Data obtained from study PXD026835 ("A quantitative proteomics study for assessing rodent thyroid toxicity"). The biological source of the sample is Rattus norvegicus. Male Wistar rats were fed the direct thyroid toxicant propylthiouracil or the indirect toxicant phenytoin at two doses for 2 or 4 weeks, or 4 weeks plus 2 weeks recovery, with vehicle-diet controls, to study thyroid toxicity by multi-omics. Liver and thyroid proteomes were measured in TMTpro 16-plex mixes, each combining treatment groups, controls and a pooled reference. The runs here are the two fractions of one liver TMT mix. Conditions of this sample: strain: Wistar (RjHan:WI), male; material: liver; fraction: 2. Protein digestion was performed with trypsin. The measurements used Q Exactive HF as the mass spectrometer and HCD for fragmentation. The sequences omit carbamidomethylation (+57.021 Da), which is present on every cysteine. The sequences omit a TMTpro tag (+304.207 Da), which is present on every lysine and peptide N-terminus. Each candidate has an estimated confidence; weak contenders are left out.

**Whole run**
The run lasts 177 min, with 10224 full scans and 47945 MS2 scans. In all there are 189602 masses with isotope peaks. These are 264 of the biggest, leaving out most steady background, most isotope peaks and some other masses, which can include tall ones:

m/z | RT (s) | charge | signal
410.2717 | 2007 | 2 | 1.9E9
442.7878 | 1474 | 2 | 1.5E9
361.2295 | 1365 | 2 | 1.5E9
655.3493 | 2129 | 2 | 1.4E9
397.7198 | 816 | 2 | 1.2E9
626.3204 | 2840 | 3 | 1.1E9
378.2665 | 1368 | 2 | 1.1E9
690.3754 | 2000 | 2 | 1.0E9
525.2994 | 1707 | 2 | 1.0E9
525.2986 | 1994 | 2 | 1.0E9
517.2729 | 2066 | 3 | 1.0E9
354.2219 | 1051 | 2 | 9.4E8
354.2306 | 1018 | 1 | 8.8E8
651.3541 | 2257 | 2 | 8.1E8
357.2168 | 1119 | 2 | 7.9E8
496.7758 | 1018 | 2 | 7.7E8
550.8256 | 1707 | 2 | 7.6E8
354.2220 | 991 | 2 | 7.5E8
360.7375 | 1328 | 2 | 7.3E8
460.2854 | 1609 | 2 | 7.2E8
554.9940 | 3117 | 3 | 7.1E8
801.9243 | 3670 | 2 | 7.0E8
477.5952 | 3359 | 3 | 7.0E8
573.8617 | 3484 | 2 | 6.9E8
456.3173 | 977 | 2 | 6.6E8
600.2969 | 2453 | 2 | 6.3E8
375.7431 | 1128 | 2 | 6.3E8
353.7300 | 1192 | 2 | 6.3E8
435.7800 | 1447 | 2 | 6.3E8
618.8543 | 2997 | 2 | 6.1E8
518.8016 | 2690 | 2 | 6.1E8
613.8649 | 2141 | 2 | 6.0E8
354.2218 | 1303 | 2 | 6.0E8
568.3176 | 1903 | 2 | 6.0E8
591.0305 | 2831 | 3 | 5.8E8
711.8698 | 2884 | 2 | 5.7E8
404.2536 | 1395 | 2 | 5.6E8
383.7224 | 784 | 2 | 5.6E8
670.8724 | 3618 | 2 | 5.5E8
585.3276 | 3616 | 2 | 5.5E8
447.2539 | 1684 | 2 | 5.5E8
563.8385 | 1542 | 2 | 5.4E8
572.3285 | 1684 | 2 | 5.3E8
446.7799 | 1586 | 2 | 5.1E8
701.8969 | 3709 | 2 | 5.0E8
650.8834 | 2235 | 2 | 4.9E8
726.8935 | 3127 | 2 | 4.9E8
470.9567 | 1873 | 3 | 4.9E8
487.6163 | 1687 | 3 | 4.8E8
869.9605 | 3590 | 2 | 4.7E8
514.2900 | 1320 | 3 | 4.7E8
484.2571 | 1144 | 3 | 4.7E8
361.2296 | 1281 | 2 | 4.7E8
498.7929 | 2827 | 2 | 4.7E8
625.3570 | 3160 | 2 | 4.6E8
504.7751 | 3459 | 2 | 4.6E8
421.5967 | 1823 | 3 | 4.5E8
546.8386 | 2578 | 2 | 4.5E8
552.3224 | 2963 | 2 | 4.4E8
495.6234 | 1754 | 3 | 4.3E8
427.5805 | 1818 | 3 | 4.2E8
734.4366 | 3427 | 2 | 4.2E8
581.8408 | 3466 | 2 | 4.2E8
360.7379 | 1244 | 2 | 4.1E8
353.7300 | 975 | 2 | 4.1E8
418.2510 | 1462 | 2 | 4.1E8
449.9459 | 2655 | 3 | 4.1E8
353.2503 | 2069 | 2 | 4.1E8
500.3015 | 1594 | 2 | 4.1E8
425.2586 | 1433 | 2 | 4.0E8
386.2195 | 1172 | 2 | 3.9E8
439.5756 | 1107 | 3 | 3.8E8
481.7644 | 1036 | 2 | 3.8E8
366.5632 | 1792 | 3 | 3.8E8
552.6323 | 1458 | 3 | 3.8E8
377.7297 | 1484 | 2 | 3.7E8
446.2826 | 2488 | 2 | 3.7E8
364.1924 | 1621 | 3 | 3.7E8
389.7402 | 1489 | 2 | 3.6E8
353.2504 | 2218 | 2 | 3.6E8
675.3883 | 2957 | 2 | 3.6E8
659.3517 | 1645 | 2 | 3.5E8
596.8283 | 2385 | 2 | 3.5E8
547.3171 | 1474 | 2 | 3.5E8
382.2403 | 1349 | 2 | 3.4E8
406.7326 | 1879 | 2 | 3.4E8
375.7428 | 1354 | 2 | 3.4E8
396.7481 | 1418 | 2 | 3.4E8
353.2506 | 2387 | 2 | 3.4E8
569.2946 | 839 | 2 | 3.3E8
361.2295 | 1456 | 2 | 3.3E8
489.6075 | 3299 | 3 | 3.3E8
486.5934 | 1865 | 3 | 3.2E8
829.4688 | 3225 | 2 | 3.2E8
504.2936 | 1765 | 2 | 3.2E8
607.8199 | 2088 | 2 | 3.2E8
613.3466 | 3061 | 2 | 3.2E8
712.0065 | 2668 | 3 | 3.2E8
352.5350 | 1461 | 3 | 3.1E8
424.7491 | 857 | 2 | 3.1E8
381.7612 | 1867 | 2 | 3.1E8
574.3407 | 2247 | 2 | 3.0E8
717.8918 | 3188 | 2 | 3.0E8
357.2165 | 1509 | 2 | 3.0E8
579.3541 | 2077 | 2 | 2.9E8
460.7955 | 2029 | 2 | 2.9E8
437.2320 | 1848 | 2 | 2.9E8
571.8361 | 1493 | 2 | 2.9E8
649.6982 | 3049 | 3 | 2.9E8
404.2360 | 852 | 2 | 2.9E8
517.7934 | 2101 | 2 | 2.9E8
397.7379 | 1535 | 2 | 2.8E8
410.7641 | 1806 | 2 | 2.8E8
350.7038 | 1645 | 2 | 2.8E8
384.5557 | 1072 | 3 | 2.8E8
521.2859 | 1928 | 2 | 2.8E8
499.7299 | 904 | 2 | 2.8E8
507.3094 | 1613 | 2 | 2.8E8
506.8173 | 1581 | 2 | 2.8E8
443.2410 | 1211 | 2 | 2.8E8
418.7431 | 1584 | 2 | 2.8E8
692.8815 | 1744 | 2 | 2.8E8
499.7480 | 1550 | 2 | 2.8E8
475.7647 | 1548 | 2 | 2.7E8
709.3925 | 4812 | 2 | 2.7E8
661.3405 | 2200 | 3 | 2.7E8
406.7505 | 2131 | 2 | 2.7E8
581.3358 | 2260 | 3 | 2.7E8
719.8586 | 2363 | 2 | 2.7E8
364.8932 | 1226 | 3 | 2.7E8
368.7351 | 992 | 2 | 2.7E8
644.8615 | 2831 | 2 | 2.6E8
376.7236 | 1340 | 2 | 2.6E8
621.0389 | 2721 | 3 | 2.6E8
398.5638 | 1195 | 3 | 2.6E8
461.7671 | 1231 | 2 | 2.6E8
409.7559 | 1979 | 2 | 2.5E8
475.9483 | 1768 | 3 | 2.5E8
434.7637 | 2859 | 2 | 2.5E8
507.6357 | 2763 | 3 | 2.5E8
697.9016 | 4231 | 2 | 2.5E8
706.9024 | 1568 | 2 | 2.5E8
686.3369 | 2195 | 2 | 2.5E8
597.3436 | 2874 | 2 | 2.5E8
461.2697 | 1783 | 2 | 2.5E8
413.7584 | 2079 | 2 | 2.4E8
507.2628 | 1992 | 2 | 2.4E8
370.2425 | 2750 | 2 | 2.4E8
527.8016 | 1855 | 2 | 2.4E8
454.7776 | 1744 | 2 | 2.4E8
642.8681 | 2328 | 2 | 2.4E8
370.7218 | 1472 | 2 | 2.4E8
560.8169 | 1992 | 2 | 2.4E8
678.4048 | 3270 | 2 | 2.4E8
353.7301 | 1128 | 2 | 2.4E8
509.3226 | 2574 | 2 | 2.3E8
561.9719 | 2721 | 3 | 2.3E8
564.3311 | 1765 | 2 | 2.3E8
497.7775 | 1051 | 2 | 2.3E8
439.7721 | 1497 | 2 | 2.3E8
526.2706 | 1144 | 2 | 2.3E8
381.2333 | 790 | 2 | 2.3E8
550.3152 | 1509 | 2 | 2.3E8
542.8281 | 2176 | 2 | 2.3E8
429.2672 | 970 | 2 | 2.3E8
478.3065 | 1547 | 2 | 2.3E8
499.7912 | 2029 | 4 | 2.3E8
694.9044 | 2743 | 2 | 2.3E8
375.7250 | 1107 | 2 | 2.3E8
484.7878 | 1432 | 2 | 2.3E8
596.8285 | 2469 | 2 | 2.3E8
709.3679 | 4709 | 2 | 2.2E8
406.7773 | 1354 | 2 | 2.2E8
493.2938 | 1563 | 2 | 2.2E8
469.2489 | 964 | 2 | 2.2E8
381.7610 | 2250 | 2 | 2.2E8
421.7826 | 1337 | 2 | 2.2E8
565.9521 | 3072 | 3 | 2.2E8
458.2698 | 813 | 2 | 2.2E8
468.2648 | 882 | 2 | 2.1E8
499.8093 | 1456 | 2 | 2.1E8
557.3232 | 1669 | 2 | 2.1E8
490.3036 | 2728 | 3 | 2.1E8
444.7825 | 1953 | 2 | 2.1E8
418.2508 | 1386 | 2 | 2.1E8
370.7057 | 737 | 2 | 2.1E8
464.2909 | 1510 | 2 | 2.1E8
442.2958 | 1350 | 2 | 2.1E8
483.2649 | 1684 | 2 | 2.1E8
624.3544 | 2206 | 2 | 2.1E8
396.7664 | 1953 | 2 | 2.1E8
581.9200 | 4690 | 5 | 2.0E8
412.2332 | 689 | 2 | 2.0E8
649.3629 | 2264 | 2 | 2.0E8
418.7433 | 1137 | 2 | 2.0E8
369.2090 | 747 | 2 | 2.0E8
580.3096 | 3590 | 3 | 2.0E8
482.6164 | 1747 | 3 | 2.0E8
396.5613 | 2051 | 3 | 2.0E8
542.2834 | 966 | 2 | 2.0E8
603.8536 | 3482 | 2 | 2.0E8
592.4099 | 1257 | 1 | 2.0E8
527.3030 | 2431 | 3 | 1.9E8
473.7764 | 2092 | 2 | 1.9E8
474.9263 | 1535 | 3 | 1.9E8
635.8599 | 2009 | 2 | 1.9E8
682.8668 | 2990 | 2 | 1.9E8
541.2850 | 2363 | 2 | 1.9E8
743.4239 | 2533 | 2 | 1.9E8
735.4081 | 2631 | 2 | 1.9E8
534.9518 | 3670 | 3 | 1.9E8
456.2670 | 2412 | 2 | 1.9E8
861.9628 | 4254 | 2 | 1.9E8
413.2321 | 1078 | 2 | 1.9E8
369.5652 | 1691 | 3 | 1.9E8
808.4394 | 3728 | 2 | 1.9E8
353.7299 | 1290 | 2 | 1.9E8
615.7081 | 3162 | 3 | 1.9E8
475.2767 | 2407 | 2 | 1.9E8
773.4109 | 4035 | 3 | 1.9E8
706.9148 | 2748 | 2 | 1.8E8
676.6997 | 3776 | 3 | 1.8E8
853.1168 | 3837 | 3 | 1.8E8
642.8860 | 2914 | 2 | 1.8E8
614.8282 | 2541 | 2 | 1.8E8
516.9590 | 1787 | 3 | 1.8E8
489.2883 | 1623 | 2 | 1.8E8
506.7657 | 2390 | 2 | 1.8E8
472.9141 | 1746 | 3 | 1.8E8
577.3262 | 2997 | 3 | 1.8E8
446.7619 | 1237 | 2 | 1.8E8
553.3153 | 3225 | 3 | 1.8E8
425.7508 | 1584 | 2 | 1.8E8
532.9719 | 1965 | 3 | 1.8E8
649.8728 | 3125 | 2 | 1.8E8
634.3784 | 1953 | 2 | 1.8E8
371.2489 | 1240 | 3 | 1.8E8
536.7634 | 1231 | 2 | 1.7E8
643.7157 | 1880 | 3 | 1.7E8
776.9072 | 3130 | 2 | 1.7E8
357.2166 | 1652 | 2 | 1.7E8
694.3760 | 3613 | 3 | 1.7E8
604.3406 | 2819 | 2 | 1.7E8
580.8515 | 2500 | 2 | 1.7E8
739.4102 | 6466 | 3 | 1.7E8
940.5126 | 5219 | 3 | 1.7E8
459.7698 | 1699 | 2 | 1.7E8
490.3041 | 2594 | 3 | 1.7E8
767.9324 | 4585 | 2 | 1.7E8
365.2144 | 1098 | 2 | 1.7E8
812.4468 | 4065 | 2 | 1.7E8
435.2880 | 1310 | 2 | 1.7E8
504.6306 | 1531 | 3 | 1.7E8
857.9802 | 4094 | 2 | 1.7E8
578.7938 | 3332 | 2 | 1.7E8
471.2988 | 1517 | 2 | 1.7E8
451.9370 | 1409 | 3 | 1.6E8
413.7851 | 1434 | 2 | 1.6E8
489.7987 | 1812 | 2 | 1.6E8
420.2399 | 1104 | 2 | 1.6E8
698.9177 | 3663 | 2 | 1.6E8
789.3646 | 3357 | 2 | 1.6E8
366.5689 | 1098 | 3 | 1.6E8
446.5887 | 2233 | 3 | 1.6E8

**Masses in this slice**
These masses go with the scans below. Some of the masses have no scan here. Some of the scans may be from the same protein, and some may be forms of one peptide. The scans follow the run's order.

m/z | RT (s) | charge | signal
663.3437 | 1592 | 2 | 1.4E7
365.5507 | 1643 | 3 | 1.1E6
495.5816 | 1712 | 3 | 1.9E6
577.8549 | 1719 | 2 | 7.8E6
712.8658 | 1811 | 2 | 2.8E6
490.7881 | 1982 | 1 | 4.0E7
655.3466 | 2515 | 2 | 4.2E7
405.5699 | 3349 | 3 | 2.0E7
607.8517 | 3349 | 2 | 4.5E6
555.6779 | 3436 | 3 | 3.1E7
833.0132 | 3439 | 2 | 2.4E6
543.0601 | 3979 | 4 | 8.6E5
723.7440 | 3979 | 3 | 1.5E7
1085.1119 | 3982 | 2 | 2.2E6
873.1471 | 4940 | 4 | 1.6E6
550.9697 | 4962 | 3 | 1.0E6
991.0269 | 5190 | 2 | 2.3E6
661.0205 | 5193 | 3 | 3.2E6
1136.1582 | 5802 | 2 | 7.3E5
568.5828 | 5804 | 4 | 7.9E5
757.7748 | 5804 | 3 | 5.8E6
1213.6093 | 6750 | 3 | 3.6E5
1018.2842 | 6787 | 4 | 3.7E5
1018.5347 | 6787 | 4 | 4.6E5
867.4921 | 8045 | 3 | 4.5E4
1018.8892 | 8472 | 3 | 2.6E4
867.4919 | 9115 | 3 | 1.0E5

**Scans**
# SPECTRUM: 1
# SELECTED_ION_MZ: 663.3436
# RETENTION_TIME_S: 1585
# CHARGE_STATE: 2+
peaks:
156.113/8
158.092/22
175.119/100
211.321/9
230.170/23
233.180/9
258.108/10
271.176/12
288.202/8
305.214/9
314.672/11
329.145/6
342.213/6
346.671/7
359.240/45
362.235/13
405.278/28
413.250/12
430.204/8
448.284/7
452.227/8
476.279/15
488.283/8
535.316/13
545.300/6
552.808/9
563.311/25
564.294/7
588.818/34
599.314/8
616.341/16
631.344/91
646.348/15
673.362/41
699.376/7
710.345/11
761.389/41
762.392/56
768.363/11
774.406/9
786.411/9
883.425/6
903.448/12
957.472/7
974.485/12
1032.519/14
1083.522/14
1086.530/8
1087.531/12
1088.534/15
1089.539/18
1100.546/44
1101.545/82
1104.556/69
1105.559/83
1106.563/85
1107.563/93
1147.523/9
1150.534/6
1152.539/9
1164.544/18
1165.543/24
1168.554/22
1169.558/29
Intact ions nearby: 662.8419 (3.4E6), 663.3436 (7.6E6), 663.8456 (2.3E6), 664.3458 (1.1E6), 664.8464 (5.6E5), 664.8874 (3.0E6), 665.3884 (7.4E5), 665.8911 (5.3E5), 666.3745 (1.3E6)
Candidate: GNSM(ox)QEALR - near certain
Peaks accounted for: {"158.092": "y1-NH3+", "175.119": "y1+", "271.176": "y2-NH3+", "288.202": "y2+", "305.214": "cleaved tag", "329.145": "int. QEA", "342.213": "y3-NH3+", "359.240": "y3+", "362.235": "b1+", "448.284": "a2+", "476.279": "b2+", "488.283": "y4+", "535.316": "a3+", "545.300": "b3-H2O+", "563.311": "b3+", "599.314": "y5-NH3+", "616.341": "y5+", "631.344": "precursor-CH4SO++", "646.348": "b4-CH4SO+", "699.376": "y6-CH4SO+", "710.345": "b4+", "774.406": "b5-CH4SO+", "786.411": "y7-CH4SO+", "903.448": "b6-CH4SO+", "974.485": "b7-CH4SO+"}

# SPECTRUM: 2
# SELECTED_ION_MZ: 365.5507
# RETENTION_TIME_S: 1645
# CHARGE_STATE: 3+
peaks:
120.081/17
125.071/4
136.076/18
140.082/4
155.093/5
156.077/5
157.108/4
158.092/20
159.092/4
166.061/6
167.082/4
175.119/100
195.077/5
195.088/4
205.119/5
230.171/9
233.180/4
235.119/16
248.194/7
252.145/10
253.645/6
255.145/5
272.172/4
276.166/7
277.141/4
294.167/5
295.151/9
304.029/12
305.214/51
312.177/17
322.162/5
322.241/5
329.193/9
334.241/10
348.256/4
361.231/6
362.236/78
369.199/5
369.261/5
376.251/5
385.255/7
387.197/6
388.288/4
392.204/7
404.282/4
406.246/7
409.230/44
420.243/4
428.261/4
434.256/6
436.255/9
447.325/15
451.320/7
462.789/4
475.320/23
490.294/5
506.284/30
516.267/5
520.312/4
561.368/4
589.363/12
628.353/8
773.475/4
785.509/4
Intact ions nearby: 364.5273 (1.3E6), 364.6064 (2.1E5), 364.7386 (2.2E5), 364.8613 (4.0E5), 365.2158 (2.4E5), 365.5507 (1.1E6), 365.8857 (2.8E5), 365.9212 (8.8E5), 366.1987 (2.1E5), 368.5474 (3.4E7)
Candidate: GLNPPHR - near certain
Peaks accounted for: {"157.108": "y1-H2O+", "158.092": "y1-NH3+", "175.119": "y1+", "205.119": "y3++", "235.119": "int. PH", "253.645": "y4++", "294.167": "y2-H2O+", "295.151": "y2-NH3+", "305.214": "cleaved tag", "312.177": "y2+", "334.241": "a1+", "362.236": "b1+", "392.204": "y3-NH3+", "409.230": "y3+", "447.325": "a2+", "475.320": "b2+", "506.284": "y4+", "561.368": "a3+", "589.363": "b3+"}

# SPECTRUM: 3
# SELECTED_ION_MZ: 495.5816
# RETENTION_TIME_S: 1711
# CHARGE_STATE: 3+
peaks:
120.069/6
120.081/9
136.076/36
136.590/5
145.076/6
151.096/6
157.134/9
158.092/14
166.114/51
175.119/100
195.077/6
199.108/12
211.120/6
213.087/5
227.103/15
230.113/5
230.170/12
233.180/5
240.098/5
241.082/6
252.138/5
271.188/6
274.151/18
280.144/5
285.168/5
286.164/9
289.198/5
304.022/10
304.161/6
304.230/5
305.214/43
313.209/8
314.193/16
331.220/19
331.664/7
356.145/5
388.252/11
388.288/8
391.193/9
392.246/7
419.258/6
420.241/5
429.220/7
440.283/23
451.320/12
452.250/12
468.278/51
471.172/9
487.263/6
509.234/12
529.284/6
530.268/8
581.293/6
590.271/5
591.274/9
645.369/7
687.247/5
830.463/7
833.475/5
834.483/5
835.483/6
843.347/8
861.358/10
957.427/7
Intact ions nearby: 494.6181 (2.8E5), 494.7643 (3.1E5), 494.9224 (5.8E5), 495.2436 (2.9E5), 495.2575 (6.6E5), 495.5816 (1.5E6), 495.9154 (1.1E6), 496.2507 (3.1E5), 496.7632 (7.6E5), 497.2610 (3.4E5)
Candidate: YPEEDTDRR - near certain
Peaks accounted for: {"136.076": "immonium Y", "158.092": "y1-NH3+", "166.114": "y2++", "175.119": "y1+", "199.108": "int. PE-CO", "227.103": "int. PE", "274.151": "y4++", "305.214": "cleaved tag", "313.209": "y2-H2O+", "314.193": "y2-NH3+", "331.220": "y2+", "331.664": "y5++", "356.145": "int. PEE", "429.220": "y3-NH3+", "440.283": "a1+", "468.278": "b1+", "471.172": "int. PEED", "509.234": "y8++", "529.284": "y4-H2O+", "530.268": "y4-NH3+", "687.247": "int. PEEDTD"}

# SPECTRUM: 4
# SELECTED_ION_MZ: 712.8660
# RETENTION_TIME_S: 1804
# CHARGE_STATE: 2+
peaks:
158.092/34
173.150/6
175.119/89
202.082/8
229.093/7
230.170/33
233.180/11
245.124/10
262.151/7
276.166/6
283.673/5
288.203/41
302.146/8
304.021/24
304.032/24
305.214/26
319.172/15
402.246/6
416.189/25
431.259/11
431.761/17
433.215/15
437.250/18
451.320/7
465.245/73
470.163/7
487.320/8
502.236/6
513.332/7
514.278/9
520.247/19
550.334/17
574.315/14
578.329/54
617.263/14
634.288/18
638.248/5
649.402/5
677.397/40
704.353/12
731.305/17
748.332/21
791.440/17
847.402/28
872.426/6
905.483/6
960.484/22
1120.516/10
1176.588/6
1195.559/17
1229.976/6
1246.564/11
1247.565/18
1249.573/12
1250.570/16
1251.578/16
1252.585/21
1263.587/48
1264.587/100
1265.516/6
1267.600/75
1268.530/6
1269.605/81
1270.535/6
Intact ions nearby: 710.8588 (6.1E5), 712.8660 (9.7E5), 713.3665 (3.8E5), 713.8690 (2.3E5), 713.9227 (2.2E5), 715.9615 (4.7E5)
Candidate: CIVNNSNGSR - near certain
Peaks accounted for: {"158.092": "y1-NH3+", "175.119": "y1+", "202.082": "int. NS", "229.093": "int. NN", "245.124": "y2-NH3+", "262.151": "y2+", "302.146": "y3-NH3+", "305.214": "cleaved tag", "319.172": "y3+", "416.189": "y4-NH3+", "433.215": "y4+", "437.250": "a1+", "465.245": "b1+", "502.236": "y5-H2O+", "520.247": "y5+", "550.334": "a2+", "578.329": "b2+", "617.263": "y6-NH3+", "634.288": "y6+", "649.402": "a3+", "677.397": "b3+", "704.353": "precursor-NH3++", "731.305": "y7-NH3+", "748.332": "y7+", "791.440": "b4+", "847.402": "y8+", "905.483": "b5+", "960.484": "y9+"}

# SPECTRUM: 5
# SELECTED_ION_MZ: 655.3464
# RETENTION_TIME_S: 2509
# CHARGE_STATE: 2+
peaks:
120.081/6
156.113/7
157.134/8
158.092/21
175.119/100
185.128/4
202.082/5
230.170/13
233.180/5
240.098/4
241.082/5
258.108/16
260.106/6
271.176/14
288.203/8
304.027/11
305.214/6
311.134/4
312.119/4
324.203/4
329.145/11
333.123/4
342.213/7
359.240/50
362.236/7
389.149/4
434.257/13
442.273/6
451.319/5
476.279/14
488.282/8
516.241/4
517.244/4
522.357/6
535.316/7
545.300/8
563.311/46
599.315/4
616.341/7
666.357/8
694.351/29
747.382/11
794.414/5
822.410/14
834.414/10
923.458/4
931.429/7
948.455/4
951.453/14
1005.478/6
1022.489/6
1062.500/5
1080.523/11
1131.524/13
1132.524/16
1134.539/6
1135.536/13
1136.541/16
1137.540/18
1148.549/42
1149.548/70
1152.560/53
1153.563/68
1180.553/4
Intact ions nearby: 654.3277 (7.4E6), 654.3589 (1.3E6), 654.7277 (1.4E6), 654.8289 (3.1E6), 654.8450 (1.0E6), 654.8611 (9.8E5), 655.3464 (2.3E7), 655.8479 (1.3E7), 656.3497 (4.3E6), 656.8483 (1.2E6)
Against scan 1, the neutral mass is about 15.99 Da lighter. Recurring here: that scan's b1+, b2+, b3+, y1+, y2+, y3+, y4+ and y5+. Moved by the same mass: that scan's b4+ to 694.351.
Candidate: GNSMQEALR - near certain
Peaks accounted for: {"157.134": "int. AL-CO", "158.092": "y1-NH3+", "175.119": "y1+", "185.128": "int. AL", "202.082": "int. NS", "240.098": "int. QE-H2O", "258.108": "int. QE", "260.106": "int. MQ", "271.176": "y2-NH3+", "288.203": "y2+", "305.214": "cleaved tag", "311.134": "int. QEA-H2O", "329.145": "int. QEA", "333.123": "int. NSM", "342.213": "y3-NH3+", "359.240": "y3+", "362.236": "b1+", "389.149": "int. MQE", "476.279": "b2+", "488.282": "y4+", "535.316": "a3+", "545.300": "b3-H2O+", "563.311": "b3+", "599.315": "y5-NH3+", "616.341": "y5+", "666.357": "a4+", "694.351": "b4+", "747.382": "y6+", "794.414": "a5+", "822.410": "b5+", "834.414": "y7+", "923.458": "a6+", "931.429": "y8-NH3+", "948.455": "y8+", "951.453": "b6+", "1022.489": "b7+"}

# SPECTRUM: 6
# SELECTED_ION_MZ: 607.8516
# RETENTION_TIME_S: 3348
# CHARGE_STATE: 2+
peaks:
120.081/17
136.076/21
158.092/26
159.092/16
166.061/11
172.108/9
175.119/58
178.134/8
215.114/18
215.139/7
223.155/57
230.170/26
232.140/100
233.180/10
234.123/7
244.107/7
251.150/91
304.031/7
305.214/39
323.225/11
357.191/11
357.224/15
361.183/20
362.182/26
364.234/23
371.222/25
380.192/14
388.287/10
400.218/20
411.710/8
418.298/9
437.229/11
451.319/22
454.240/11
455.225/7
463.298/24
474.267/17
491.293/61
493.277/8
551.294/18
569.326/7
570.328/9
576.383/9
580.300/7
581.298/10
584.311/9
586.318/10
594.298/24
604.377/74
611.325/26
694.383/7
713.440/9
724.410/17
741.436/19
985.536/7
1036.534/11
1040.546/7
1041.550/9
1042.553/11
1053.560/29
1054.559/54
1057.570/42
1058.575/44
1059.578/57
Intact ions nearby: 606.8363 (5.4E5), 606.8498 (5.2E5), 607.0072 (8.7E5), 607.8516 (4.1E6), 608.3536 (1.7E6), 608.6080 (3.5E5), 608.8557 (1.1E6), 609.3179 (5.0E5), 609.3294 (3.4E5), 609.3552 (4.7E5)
Candidate: WIHIEGR - near certain
Peaks accounted for: {"158.092": "y1-NH3+", "159.092": "immonium W", "175.119": "y1+", "215.114": "y2-NH3+", "232.140": "y2+", "305.214": "cleaved tag", "361.183": "y3+", "362.182": "int. HIE-H2O", "364.234": "int. IHI", "380.192": "int. HIE", "463.298": "a1+", "474.267": "y4+", "491.293": "b1+", "493.277": "int. IHIE", "576.383": "a2+", "594.298": "y5-NH3+", "604.377": "b2+", "611.325": "y5+", "713.440": "a3+", "724.410": "y6+", "741.436": "b3+"}

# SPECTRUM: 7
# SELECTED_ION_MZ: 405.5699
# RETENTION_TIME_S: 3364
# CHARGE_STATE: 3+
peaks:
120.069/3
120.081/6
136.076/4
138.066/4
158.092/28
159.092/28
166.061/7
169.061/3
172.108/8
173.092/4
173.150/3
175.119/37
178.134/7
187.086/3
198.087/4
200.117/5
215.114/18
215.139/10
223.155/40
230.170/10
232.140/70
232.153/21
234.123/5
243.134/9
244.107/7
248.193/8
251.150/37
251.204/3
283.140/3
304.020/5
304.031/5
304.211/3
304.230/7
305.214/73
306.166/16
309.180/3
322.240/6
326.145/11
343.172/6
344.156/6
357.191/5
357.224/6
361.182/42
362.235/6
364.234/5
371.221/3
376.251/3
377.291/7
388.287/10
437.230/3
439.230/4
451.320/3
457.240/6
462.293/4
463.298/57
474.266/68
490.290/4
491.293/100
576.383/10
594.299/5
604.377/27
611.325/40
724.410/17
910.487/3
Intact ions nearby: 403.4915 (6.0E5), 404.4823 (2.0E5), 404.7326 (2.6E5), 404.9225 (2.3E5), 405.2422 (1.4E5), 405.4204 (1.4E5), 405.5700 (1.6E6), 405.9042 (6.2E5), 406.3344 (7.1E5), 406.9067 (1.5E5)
Same neutral mass as scan 6, in a different charge state and at about the same time. Shared peaks include that scan's b1+, b2+, y1+, y2+, y3+, y4+, y5+ and y6+.
Candidate: WIHIEGR - near certain
Peaks accounted for: {"158.092": "y1-NH3+", "159.092": "immonium W", "175.119": "y1+", "215.114": "y2-NH3+", "215.139": "int. IE-CO", "223.155": "int. IH-CO", "232.140": "y2+", "243.134": "int. IE", "251.150": "int. IH", "305.214": "cleaved tag", "306.166": "y5++", "343.172": "y3-H2O+", "344.156": "y3-NH3+", "361.182": "y3+", "364.234": "int. IHI", "371.221": "b3++", "457.240": "y4-NH3+", "463.298": "a1+", "474.266": "y4+", "491.293": "b1+", "576.383": "a2+", "594.299": "y5-NH3+", "604.377": "b2+", "611.325": "y5+", "724.410": "y6+"}

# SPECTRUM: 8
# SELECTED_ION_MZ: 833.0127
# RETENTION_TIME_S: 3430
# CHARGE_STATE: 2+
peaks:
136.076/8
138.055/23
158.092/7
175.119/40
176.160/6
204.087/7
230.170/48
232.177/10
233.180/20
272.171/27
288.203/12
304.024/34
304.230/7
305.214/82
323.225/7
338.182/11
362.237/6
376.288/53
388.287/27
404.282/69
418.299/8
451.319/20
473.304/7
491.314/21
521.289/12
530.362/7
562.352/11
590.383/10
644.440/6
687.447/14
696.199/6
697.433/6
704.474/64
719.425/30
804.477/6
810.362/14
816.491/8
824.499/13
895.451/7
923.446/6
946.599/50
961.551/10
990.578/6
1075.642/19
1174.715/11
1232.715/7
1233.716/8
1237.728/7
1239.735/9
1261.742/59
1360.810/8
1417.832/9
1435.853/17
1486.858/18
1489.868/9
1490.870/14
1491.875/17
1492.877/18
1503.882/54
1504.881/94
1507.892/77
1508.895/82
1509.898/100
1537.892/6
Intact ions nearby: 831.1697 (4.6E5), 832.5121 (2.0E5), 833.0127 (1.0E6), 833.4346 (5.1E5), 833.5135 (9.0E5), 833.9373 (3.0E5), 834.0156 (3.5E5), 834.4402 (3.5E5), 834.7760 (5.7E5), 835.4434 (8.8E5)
Candidate: VSVEIEKPR - near certain
Peaks accounted for: {"158.092": "y1-NH3+", "175.119": "y1+", "272.171": "y2+", "305.214": "cleaved tag", "376.288": "a1+", "404.282": "b1+", "473.304": "b2-H2O+", "491.314": "b2+", "590.383": "b3+", "687.447": "y3-NH3+", "697.433": "b7++", "704.474": "y3+", "719.425": "b4+", "804.477": "int. EIEK", "816.491": "y4-NH3+", "824.499": "precursor-NH3++", "946.599": "y5+", "961.551": "b6+", "1075.642": "y6+", "1174.715": "y7+", "1261.742": "y8+"}

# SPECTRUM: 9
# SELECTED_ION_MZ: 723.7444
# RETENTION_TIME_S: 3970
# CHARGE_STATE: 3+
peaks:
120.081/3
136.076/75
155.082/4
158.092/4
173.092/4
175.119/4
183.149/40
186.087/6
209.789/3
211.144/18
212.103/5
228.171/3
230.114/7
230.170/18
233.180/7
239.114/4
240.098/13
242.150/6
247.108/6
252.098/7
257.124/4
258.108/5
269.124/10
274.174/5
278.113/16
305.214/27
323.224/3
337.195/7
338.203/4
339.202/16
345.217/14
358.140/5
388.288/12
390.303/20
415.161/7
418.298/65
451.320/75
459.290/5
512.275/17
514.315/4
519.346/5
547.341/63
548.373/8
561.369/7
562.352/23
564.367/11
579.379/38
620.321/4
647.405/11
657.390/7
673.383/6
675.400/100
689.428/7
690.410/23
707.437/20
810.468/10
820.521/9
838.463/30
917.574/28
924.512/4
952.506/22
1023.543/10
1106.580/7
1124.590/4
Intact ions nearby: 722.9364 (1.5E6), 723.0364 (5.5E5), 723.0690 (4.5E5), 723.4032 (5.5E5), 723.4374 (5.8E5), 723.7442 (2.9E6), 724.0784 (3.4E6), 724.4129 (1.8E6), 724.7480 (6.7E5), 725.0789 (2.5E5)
Candidate: IEQYNATQPLQQK - near certain
Peaks accounted for: {"136.076": "immonium Y", "155.082": "int. AT-H2O", "158.092": "int. NA-CO", "173.092": "int. AT", "183.149": "int. PL-CO", "186.087": "int. NA", "211.144": "int. PL", "212.103": "int. TQ-H2O", "230.114": "int. TQ", "240.098": "int. EQ-H2O", "242.150": "int. LQ", "257.124": "int. QQ", "258.108": "int. EQ", "278.113": "int. YN", "305.214": "cleaved tag", "339.202": "int. QPL", "390.303": "a1+", "418.298": "b1+", "451.320": "y1+", "459.290": "y5++", "519.346": "a2+", "547.341": "b2+", "561.369": "y2-H2O+", "562.352": "y2-NH3+", "579.379": "y2+", "647.405": "a3+", "657.390": "b3-H2O+", "675.400": "b3+", "689.428": "y3-H2O+", "690.410": "y3-NH3+", "707.437": "y3+", "810.468": "a4+", "820.521": "y4+", "838.463": "b4+", "917.574": "y5+", "924.512": "a5+", "952.506": "b5+", "1023.543": "b6+", "1106.580": "b7-H2O+", "1124.590": "b7+"}

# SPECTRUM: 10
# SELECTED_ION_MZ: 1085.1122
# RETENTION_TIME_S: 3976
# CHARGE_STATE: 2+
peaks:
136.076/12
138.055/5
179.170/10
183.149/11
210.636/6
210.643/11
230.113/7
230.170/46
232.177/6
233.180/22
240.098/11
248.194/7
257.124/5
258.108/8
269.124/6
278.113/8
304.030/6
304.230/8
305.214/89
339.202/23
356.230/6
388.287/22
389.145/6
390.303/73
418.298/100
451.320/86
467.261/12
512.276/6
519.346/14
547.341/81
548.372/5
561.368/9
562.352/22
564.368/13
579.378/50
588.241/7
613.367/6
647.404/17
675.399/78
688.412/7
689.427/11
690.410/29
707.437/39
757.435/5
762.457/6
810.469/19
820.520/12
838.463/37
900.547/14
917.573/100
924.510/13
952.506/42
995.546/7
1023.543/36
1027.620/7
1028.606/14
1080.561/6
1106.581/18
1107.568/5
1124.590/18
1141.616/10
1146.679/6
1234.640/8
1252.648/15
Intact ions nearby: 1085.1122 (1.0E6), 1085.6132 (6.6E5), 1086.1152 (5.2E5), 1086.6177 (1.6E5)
Same neutral mass as scan 9, in a different charge state and at about the same time. Recurring here: scan 9's b5+, b6+, b7+, y1+, y2+, y3+, y4+ and y5+.
Candidate: IEQYNATQPLQQK - near certain
Peaks accounted for: {"136.076": "immonium Y", "230.113": "int. TQ", "240.098": "int. EQ-H2O", "257.124": "int. QQ", "258.108": "int. EQ", "278.113": "int. YN", "305.214": "cleaved tag", "339.202": "int. QPL", "390.303": "a1+", "418.298": "b1+", "451.320": "y1+", "467.261": "int. QPLQ", "519.346": "a2+", "547.341": "b2+", "561.368": "y2-H2O+", "562.352": "y2-NH3+", "579.378": "y2+", "647.404": "a3+", "675.399": "b3+", "689.427": "y3-H2O+", "690.410": "y3-NH3+", "707.437": "y3+", "810.469": "a4+", "820.520": "y4+", "838.463": "b4+", "900.547": "y5-NH3+", "917.573": "y5+", "924.510": "a5+", "952.506": "b5+", "995.546": "a6+", "1023.543": "b6+", "1028.606": "y6-NH3+", "1106.581": "b7-H2O+", "1107.568": "b7-NH3+", "1124.590": "b7+", "1146.679": "y7+", "1234.640": "b8-H2O+", "1252.648": "b8+"}

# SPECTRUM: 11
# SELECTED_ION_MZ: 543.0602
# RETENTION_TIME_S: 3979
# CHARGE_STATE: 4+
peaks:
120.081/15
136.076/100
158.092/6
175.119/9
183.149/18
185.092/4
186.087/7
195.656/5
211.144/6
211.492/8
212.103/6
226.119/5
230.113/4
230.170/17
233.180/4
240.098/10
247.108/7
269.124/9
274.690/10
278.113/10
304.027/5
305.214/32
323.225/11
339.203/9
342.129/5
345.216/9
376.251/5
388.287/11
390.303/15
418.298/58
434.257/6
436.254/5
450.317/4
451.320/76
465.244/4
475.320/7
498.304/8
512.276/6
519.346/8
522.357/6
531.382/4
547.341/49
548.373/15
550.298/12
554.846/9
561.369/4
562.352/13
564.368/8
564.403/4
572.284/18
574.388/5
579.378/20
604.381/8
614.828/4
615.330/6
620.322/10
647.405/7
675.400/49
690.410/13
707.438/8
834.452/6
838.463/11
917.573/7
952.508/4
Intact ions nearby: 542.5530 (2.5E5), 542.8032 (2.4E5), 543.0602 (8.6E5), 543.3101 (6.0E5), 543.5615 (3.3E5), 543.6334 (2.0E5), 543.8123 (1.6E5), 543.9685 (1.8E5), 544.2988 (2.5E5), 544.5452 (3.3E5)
Same neutral mass as scan 9, at another charge and at about the same time. Recurring here: that scan's b2+, b3+, b4+, b5+, y1+, y2+, y3+ and y5+.
Candidate: IEQYNATQPLQQK - near certain
Peaks accounted for: {"136.076": "immonium Y", "158.092": "int. NA-CO", "183.149": "int. PL-CO", "186.087": "int. NA", "211.144": "int. PL", "212.103": "int. TQ-H2O", "226.119": "int. QP", "230.113": "int. TQ", "278.113": "int. YN", "305.214": "cleaved tag", "339.203": "int. QPL", "390.303": "a1+", "418.298": "b1+", "451.320": "y1+", "519.346": "a2+", "547.341": "b2+", "561.369": "y2-H2O+", "562.352": "y2-NH3+", "579.378": "y2+", "647.405": "a3+", "675.400": "b3+", "690.410": "y3-NH3+", "707.438": "y3+", "838.463": "b4+", "917.573": "y5+", "952.508": "b5+"}

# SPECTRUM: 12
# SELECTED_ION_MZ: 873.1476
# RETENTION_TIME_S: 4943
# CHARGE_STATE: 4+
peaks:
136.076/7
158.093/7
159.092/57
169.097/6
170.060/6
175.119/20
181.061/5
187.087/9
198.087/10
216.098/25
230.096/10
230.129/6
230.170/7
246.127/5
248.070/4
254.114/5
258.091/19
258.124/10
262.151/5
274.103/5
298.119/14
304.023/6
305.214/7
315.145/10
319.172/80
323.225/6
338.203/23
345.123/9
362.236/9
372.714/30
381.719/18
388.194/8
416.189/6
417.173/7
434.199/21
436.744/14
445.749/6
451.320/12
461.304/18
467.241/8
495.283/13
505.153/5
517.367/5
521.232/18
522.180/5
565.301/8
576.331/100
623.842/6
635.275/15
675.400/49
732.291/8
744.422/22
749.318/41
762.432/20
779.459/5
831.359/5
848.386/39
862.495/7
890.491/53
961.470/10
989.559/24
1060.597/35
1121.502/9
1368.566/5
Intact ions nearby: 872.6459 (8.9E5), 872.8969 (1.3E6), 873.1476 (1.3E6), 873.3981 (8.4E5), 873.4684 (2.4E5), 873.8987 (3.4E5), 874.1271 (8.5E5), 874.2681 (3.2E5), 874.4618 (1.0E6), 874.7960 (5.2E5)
Candidate: GVDVSQVAWQSQGDTPCSCCIVNNSN(deam)GSR picked at isotope +2 - very likely
Peaks accounted for: {"158.093": "y1-NH3+", "159.092": "immonium W", "175.119": "y1+", "198.087": "int. SQ-H2O", "216.098": "int. SQ", "230.096": "int. PC-CO", "230.129": "int. AW-CO", "248.070": "int. CS", "258.091": "int. PC", "258.124": "int. AW", "262.151": "y2+", "274.103": "int. GDT", "305.214": "cleaved tag", "315.145": "int. WQ", "319.172": "y3+", "345.123": "int. PCS", "362.236": "b1+", "416.189": "y4-H2O+", "417.173": "y4-NH3+", "434.199": "y4+", "461.304": "b2+", "505.153": "int. PCSC", "521.232": "y5+", "576.331": "b3+", "635.275": "y6+", "675.400": "b4+", "732.291": "y7-NH3+", "744.422": "b5-H2O+", "749.318": "y7+", "762.432": "b5+", "831.359": "y8-NH3+", "848.386": "y8+", "862.495": "a6+", "890.491": "b6+", "961.470": "y9+", "989.559": "b7+", "1060.597": "b8+", "1121.502": "y10+", "1368.566": "y12+"}

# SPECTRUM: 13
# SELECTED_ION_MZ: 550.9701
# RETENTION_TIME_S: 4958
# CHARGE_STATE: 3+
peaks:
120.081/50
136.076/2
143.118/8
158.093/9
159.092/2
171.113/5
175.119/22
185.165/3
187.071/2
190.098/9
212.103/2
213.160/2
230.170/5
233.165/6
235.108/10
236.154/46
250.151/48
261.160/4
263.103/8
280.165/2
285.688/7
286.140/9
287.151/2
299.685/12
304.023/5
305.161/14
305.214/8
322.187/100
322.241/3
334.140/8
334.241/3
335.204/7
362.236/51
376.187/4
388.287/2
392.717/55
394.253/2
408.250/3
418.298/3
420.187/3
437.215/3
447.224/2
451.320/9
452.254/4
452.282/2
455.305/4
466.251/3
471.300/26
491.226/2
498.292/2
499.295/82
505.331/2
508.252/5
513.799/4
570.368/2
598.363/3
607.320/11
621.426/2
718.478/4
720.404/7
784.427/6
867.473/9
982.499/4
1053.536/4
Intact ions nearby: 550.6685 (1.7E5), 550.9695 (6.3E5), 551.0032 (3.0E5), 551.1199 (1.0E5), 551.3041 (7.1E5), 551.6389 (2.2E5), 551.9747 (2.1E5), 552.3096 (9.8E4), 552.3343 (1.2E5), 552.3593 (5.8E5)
Candidate: GHVADFLVADFR - near certain
Peaks accounted for: {"120.081": "immonium F", "143.118": "int. VA-CO", "158.093": "y1-NH3+", "171.113": "int. VA", "175.119": "y1+", "185.165": "int. LV-CO", "187.071": "int. AD", "213.160": "int. LV", "233.165": "int. FL-CO", "235.108": "int. DF-CO", "250.151": "b2++", "261.160": "int. FL", "263.103": "int. DF", "286.140": "int. VAD", "299.685": "b3++", "305.161": "y2-NH3+", "305.214": "cleaved tag", "322.187": "y2+", "334.140": "int. ADF", "334.241": "a1+", "335.204": "b4++", "362.236": "b1+", "376.187": "int. DFL", "392.717": "b5++", "420.187": "y3-NH3+", "437.215": "y3+", "447.224": "int. ADFL", "466.251": "b6++", "471.300": "a2+", "491.226": "y4-NH3+", "499.295": "b2+", "508.252": "y4+", "570.368": "a3+", "598.363": "b3+", "607.320": "y5+", "720.404": "y6+", "784.427": "b5+", "867.473": "y7+", "982.499": "y8+", "1053.536": "y9+"}

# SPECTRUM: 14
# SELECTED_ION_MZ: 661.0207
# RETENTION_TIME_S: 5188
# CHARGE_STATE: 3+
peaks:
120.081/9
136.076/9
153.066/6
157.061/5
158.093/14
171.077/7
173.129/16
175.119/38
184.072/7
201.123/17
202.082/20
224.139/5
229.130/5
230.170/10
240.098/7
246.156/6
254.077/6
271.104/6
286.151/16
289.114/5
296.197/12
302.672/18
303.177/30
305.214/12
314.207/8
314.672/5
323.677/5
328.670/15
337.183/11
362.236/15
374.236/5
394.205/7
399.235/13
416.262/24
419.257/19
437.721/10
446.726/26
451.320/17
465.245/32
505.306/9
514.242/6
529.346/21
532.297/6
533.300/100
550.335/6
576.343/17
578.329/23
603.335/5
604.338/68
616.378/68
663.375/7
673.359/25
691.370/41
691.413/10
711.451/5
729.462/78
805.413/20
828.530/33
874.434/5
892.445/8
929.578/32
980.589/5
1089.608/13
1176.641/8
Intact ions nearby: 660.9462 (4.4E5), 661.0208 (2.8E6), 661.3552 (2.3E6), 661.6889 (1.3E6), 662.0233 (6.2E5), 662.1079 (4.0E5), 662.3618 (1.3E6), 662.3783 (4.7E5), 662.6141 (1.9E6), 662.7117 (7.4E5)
Candidate: GGNASNSCTVLSLLGAR - near certain
Peaks accounted for: {"158.093": "y1-NH3+", "173.129": "int. TV-CO", "175.119": "y1+", "184.072": "int. SN-H2O", "201.123": "int. TV", "202.082": "int. SN", "229.130": "y2-NH3+", "246.156": "y2+", "271.104": "int. SNS-H2O", "286.151": "y3-NH3+", "289.114": "int. SNS", "296.197": "int. TVL-H2O", "303.177": "y3+", "305.214": "cleaved tag", "314.207": "int. TVL", "362.236": "b1+", "399.235": "y4-NH3+", "416.262": "y4+", "419.257": "b2+", "505.306": "a3+", "529.346": "y5+", "533.300": "b3+", "576.343": "a4+", "604.338": "b4+", "616.378": "y6+", "663.375": "a5+", "673.359": "b5-H2O+", "691.370": "b5+", "711.451": "y7-H2O+", "729.462": "y7+", "805.413": "b6+", "828.530": "y8+", "874.434": "b7-H2O+", "892.445": "b7+", "929.578": "y9+", "1089.608": "y10+", "1176.641": "y11+"}

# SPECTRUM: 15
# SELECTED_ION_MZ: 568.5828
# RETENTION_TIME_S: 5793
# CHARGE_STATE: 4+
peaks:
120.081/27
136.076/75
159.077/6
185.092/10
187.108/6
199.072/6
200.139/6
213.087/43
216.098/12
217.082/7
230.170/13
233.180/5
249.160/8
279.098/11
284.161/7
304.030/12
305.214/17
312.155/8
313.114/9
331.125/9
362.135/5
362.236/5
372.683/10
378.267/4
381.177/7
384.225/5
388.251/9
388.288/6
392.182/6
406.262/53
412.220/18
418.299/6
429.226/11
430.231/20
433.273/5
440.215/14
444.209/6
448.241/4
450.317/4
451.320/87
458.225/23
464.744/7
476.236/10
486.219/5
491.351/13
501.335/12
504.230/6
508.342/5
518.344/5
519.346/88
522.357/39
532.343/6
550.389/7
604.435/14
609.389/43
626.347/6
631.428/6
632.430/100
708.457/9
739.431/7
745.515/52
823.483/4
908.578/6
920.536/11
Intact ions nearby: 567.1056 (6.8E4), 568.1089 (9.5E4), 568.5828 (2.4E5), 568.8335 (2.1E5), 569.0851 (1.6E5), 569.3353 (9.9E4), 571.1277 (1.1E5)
Candidate: TIILYDTNLPDVSAK - near certain
Peaks accounted for: {"136.076": "immonium Y", "159.077": "int. SA", "185.092": "int. PD-CO", "187.108": "int. VS", "199.072": "int. DT-H2O", "213.087": "int. PD", "216.098": "int. TN", "217.082": "int. DT", "279.098": "int. YD", "305.214": "cleaved tag", "312.155": "int. PDV", "313.114": "int. DTN-H2O", "331.125": "int. DTN", "378.267": "a1+", "392.182": "int. LYD", "406.262": "b1+", "440.215": "int. NLPD", "444.209": "int. DTNL", "451.320": "y1+", "491.351": "a2+", "501.335": "b2-H2O+", "519.346": "b2+", "522.357": "y2+", "604.435": "a3+", "609.389": "y3+", "632.430": "b3+", "708.457": "y4+", "745.515": "b4+", "823.483": "y5+", "908.578": "b5+", "920.536": "y6+"}

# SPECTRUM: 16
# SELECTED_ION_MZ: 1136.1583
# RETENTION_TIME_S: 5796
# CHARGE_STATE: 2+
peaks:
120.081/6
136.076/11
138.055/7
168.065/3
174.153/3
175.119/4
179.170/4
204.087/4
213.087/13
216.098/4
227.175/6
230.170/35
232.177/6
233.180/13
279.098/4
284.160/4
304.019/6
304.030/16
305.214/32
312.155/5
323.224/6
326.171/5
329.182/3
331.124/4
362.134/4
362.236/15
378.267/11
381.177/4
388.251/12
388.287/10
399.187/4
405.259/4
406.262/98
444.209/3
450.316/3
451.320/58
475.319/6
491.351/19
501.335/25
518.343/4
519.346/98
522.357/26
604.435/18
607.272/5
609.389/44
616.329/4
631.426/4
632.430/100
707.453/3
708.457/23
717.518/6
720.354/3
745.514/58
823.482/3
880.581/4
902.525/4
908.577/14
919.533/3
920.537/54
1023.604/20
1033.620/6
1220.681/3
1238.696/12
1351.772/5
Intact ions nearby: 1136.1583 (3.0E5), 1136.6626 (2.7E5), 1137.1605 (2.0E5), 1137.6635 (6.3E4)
Same neutral mass as scan 15, at another charge and at about the same time. Recurring here: that scan's b4+, b5+, y1+, y2+, y3+, y4+, y5+ and y6+.
Candidate: TIILYDTNLPDVSAK - near certain
Peaks accounted for: {"136.076": "immonium Y", "213.087": "int. PD", "216.098": "int. TN", "227.175": "int. II", "279.098": "int. YD", "305.214": "cleaved tag", "312.155": "int. PDV", "326.171": "int. LPD", "329.182": "int. TNL", "331.124": "int. DTN", "378.267": "a1+", "399.187": "int. PDVS", "406.262": "b1+", "444.209": "int. DTNL", "451.320": "y1+", "491.351": "a2+", "501.335": "b2-H2O+", "519.346": "b2+", "522.357": "y2+", "604.435": "a3+", "609.389": "y3+", "632.430": "b3+", "708.457": "y4+", "717.518": "a4+", "745.514": "b4+", "823.482": "y5+", "880.581": "a5+", "902.525": "y6-H2O+", "908.577": "b5+", "920.537": "y6+", "1023.604": "b6+", "1033.620": "y7+", "1220.681": "b8-H2O+", "1238.696": "b8+", "1351.772": "b9+"}

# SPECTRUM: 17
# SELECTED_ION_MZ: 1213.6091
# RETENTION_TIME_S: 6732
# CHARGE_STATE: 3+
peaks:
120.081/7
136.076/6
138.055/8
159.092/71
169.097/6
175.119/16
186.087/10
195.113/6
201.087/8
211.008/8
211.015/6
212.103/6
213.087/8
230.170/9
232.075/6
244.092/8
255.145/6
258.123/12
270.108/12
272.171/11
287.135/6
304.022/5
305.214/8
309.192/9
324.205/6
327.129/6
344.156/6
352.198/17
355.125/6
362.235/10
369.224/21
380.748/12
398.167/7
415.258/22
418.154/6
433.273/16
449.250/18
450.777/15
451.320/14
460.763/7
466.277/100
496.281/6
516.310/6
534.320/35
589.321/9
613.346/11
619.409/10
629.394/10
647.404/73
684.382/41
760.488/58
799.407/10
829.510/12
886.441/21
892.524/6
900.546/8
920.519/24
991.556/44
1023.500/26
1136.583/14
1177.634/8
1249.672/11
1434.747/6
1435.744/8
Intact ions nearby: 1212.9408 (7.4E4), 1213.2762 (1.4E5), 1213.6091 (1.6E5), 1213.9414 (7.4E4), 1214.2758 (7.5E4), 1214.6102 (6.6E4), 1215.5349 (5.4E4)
Candidate: GATLICAWAEEGADALGPDGQLLHSDAFPPPR picked at isotope +2 - near certain
Peaks accounted for: {"120.081": "immonium F", "159.092": "immonium W", "175.119": "y1+", "186.087": "int. GQ", "195.113": "int. PP", "201.087": "int. AE", "213.087": "int. PD", "232.075": "int. CA", "244.092": "int. GAD", "255.145": "y2-NH3+", "258.123": "int. AW", "270.108": "int. GPD", "272.171": "y2+", "305.214": "cleaved tag", "327.129": "int. GPDG", "352.198": "y3-NH3+", "362.235": "b1+", "369.224": "y3+", "398.167": "int. PDGQ", "415.258": "b2-H2O+", "418.154": "int. CAW", "433.273": "b2+", "449.250": "y4-NH3+", "466.277": "y4+", "516.310": "b3-H2O+", "534.320": "b3+", "613.346": "y5+", "619.409": "a4+", "629.394": "b4-H2O+", "647.404": "b4+", "684.382": "y6+", "760.488": "b5+", "799.407": "y7+", "886.441": "y8+", "892.524": "a6+", "920.519": "b6+", "991.556": "b7+", "1023.500": "y9+", "1136.583": "y10+", "1177.634": "b8+", "1249.672": "y11+", "1434.747": "y13+", "1435.744": "y13+ 13C"}

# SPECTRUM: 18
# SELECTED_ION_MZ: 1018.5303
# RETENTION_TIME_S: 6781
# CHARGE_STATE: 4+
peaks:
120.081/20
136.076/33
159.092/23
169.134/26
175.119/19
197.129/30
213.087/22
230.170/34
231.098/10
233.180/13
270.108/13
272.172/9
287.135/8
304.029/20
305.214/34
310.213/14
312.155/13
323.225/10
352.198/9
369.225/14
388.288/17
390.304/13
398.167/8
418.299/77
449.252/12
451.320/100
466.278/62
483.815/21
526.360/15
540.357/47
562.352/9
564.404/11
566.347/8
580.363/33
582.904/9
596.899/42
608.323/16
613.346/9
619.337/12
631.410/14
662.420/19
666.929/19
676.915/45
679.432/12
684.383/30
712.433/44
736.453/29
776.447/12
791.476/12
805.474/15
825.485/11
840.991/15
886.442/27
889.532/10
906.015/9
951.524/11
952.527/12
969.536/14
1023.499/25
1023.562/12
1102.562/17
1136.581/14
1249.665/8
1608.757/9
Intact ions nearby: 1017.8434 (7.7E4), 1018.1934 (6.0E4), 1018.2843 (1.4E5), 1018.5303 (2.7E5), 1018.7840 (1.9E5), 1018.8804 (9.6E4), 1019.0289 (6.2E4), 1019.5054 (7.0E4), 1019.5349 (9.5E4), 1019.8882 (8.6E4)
Candidate: KGATLICAWAEEGADALGPDGQ(deam)LLHSDAFPPPR picked at isotope +1 - likely / KGATLICAWAEEGADALGPDGQLLHSDAFPPPR picked at isotope +2 - long shot
Peaks accounted for, taking the likeliest candidate: {"120.081": "immonium F", "159.092": "immonium W", "175.119": "y1+", "270.108": "int. GPD", "272.172": "y2+", "305.214": "cleaved tag", "352.198": "y3-NH3+", "369.225": "y3+", "449.252": "y4-NH3+", "466.278": "y4+", "483.815": "b4++", "540.357": "b5++", "596.899": "b6++", "613.346": "y5+", "676.915": "b7++", "684.383": "y6+", "712.433": "b8++", "805.474": "b9++", "840.991": "b10++", "886.442": "y8+", "1023.499": "y9+", "1136.581": "y10+", "1249.665": "y11+"}

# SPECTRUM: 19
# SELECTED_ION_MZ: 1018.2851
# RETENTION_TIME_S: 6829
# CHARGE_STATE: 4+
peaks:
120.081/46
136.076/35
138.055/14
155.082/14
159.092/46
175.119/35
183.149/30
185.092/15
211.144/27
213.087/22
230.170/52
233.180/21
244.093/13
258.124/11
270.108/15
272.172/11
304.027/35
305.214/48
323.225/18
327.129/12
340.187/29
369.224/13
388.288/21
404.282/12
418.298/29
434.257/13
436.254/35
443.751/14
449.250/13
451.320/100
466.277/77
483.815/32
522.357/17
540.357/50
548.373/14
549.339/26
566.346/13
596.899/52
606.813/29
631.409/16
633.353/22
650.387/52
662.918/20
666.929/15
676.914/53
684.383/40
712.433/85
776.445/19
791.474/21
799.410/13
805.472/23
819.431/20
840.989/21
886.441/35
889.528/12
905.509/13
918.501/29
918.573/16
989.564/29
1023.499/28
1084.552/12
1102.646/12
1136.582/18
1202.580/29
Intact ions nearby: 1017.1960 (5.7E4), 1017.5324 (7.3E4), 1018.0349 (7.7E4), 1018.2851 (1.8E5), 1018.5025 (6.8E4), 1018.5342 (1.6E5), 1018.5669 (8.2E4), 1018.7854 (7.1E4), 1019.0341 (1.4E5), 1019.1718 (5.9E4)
Candidate: KGATLICAWAEEGADALGPDGQLLHSDAFPPPR picked at isotope +1 - near certain
Peaks accounted for: {"120.081": "immonium F", "159.092": "immonium W", "175.119": "y1+", "244.093": "int. GAD", "270.108": "int. GPD", "272.172": "y2+", "305.214": "cleaved tag", "327.129": "int. GPDG", "369.224": "y3+", "449.250": "y4-NH3+", "466.277": "y4+", "483.815": "b4++", "540.357": "b5++", "596.899": "b6++", "676.914": "b7++", "684.383": "y6+", "712.433": "b8++", "799.410": "y7+", "805.472": "b9++", "840.989": "b10++", "886.441": "y8+", "905.509": "b11++", "1023.499": "y9+", "1136.582": "y10+"}

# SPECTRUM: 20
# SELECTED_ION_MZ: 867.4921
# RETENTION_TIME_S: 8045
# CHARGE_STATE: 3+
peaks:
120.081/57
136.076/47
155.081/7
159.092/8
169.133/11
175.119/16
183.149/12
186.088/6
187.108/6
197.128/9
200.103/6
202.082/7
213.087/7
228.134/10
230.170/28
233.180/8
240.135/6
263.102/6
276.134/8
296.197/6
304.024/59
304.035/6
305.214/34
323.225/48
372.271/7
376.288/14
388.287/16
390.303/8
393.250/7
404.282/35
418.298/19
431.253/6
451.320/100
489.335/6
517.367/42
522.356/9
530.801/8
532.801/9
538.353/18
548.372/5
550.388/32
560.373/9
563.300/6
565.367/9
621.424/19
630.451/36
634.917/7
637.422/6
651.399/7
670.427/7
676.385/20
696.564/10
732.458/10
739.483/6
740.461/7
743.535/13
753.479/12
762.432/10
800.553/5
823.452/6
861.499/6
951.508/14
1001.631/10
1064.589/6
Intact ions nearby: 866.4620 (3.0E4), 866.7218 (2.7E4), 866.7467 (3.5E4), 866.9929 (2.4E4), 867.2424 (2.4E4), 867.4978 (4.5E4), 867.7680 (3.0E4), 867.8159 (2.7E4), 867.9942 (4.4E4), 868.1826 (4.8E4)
Candidate: EELFQLFGYGEVVFVSK picked at isotope +1 - very likely
Peaks accounted for: {"120.081": "immonium F", "136.076": "immonium Y", "305.214": "cleaved tag", "451.320": "y1+", "538.353": "y2+", "563.300": "b2+", "637.422": "y3+", "676.385": "b3+", "823.452": "b4+", "951.508": "b5+", "1064.589": "b6+"}

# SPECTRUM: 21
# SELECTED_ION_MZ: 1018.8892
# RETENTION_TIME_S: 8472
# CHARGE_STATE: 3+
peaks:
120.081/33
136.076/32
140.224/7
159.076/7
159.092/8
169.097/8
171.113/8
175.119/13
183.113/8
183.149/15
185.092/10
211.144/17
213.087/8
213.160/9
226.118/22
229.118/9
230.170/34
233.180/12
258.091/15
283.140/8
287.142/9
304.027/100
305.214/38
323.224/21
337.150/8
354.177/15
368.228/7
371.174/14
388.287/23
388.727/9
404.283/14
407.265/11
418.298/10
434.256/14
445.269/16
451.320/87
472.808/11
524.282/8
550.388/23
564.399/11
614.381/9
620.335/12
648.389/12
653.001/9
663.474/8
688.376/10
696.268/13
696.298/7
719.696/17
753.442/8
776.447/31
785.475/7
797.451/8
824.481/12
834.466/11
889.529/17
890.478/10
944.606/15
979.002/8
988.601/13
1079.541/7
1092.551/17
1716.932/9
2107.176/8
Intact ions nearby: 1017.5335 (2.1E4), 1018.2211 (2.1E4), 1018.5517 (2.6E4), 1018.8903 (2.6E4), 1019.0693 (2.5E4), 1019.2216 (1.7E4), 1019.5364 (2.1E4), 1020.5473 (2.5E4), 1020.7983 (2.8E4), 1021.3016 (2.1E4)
Candidate: unknown

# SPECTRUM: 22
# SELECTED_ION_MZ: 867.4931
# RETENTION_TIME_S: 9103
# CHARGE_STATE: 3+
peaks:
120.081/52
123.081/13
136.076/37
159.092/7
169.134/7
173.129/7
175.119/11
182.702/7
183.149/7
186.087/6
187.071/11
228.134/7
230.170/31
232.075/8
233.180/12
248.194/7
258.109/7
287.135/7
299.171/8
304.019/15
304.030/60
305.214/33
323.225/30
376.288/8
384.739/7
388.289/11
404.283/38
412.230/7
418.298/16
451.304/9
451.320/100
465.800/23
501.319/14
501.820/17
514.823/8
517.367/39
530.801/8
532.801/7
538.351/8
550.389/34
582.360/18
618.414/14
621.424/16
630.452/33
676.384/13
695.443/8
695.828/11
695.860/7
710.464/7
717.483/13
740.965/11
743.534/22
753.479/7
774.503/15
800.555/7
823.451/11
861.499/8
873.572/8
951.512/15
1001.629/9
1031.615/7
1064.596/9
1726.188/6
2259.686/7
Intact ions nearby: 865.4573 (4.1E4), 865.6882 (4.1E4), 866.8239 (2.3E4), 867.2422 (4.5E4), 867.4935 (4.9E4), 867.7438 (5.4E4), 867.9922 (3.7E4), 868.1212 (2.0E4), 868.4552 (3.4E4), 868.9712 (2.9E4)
Candidate: EELFQLFGYGEVVFVSK picked at isotope +1 - likely
Peaks accounted for: {"120.081": "immonium F", "136.076": "immonium Y", "305.214": "cleaved tag", "451.320": "y1+", "538.351": "y2+", "676.384": "b3+", "823.451": "b4+", "951.512": "b5+", "1064.596": "b6+"}

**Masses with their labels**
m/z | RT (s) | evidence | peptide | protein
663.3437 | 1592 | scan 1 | GNSM(ox)QEALR | Khk
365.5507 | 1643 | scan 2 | GLNPPHR | Agfg1
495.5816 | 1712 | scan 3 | YPEEDTDRR | Khk
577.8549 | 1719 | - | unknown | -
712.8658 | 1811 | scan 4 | CIVNNSNGSR | Khk
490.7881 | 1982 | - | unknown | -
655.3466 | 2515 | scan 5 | GNSMQEALR | Khk
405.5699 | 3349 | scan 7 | WIHIEGR | Khk
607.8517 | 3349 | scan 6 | WIHIEGR | Khk
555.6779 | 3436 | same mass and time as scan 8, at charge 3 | VSVEIEKPR | Khk
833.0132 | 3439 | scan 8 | VSVEIEKPR | Khk
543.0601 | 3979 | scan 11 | IEQYNATQPLQQK | Khk
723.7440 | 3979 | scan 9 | IEQYNATQPLQQK | Khk
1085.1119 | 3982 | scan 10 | IEQYNATQPLQQK | Khk
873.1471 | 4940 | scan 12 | GVDVSQVAWQSQGDTPCSCCIVNNSN(deam)GSR picked at isotope +2 | Khk
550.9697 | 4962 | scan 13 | GHVADFLVADFR | Khk
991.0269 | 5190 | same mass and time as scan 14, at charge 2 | GGNASNSCTVLSLLGAR | Khk
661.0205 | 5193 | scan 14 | GGNASNSCTVLSLLGAR | Khk
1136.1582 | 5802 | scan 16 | TIILYDTNLPDVSAK | Khk
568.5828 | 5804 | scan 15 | TIILYDTNLPDVSAK | Khk
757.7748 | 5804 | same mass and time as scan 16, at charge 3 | TIILYDTNLPDVSAK | Khk
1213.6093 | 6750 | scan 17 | GATLICAWAEEGADALGPDGQLLHSDAFPPPR picked at isotope +2 | Khk
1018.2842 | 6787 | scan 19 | KGATLICAWAEEGADALGPDGQLLHSDAFPPPR picked at isotope +1 | Khk
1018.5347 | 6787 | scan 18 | KGATLICAWAEEGADALGPDGQ(deam)LLHSDAFPPPR picked at isotope +1 (uncertain) | Khk
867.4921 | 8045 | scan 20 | EELFQLFGYGEVVFVSK picked at isotope +1 | Khk
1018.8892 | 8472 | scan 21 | unknown | -
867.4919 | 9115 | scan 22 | EELFQLFGYGEVVFVSK picked at isotope +1 (uncertain) | Khk, if the peptide is right

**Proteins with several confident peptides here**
- Scans 1, 3, 4, 5, 6, 7, 8, 9, 10, 11, 12, 13, 14, 15, 16, 17, 18, 19 and 20: 13 peptides of Ketohexokinase (Khk, Q02974). These scans cover residues 23-31, 40-56, 66-77, 80-123, 135-141, 153-165, 168-193, 217-249 and 271-279 of its 298 residues. Scan 22 may belong here too.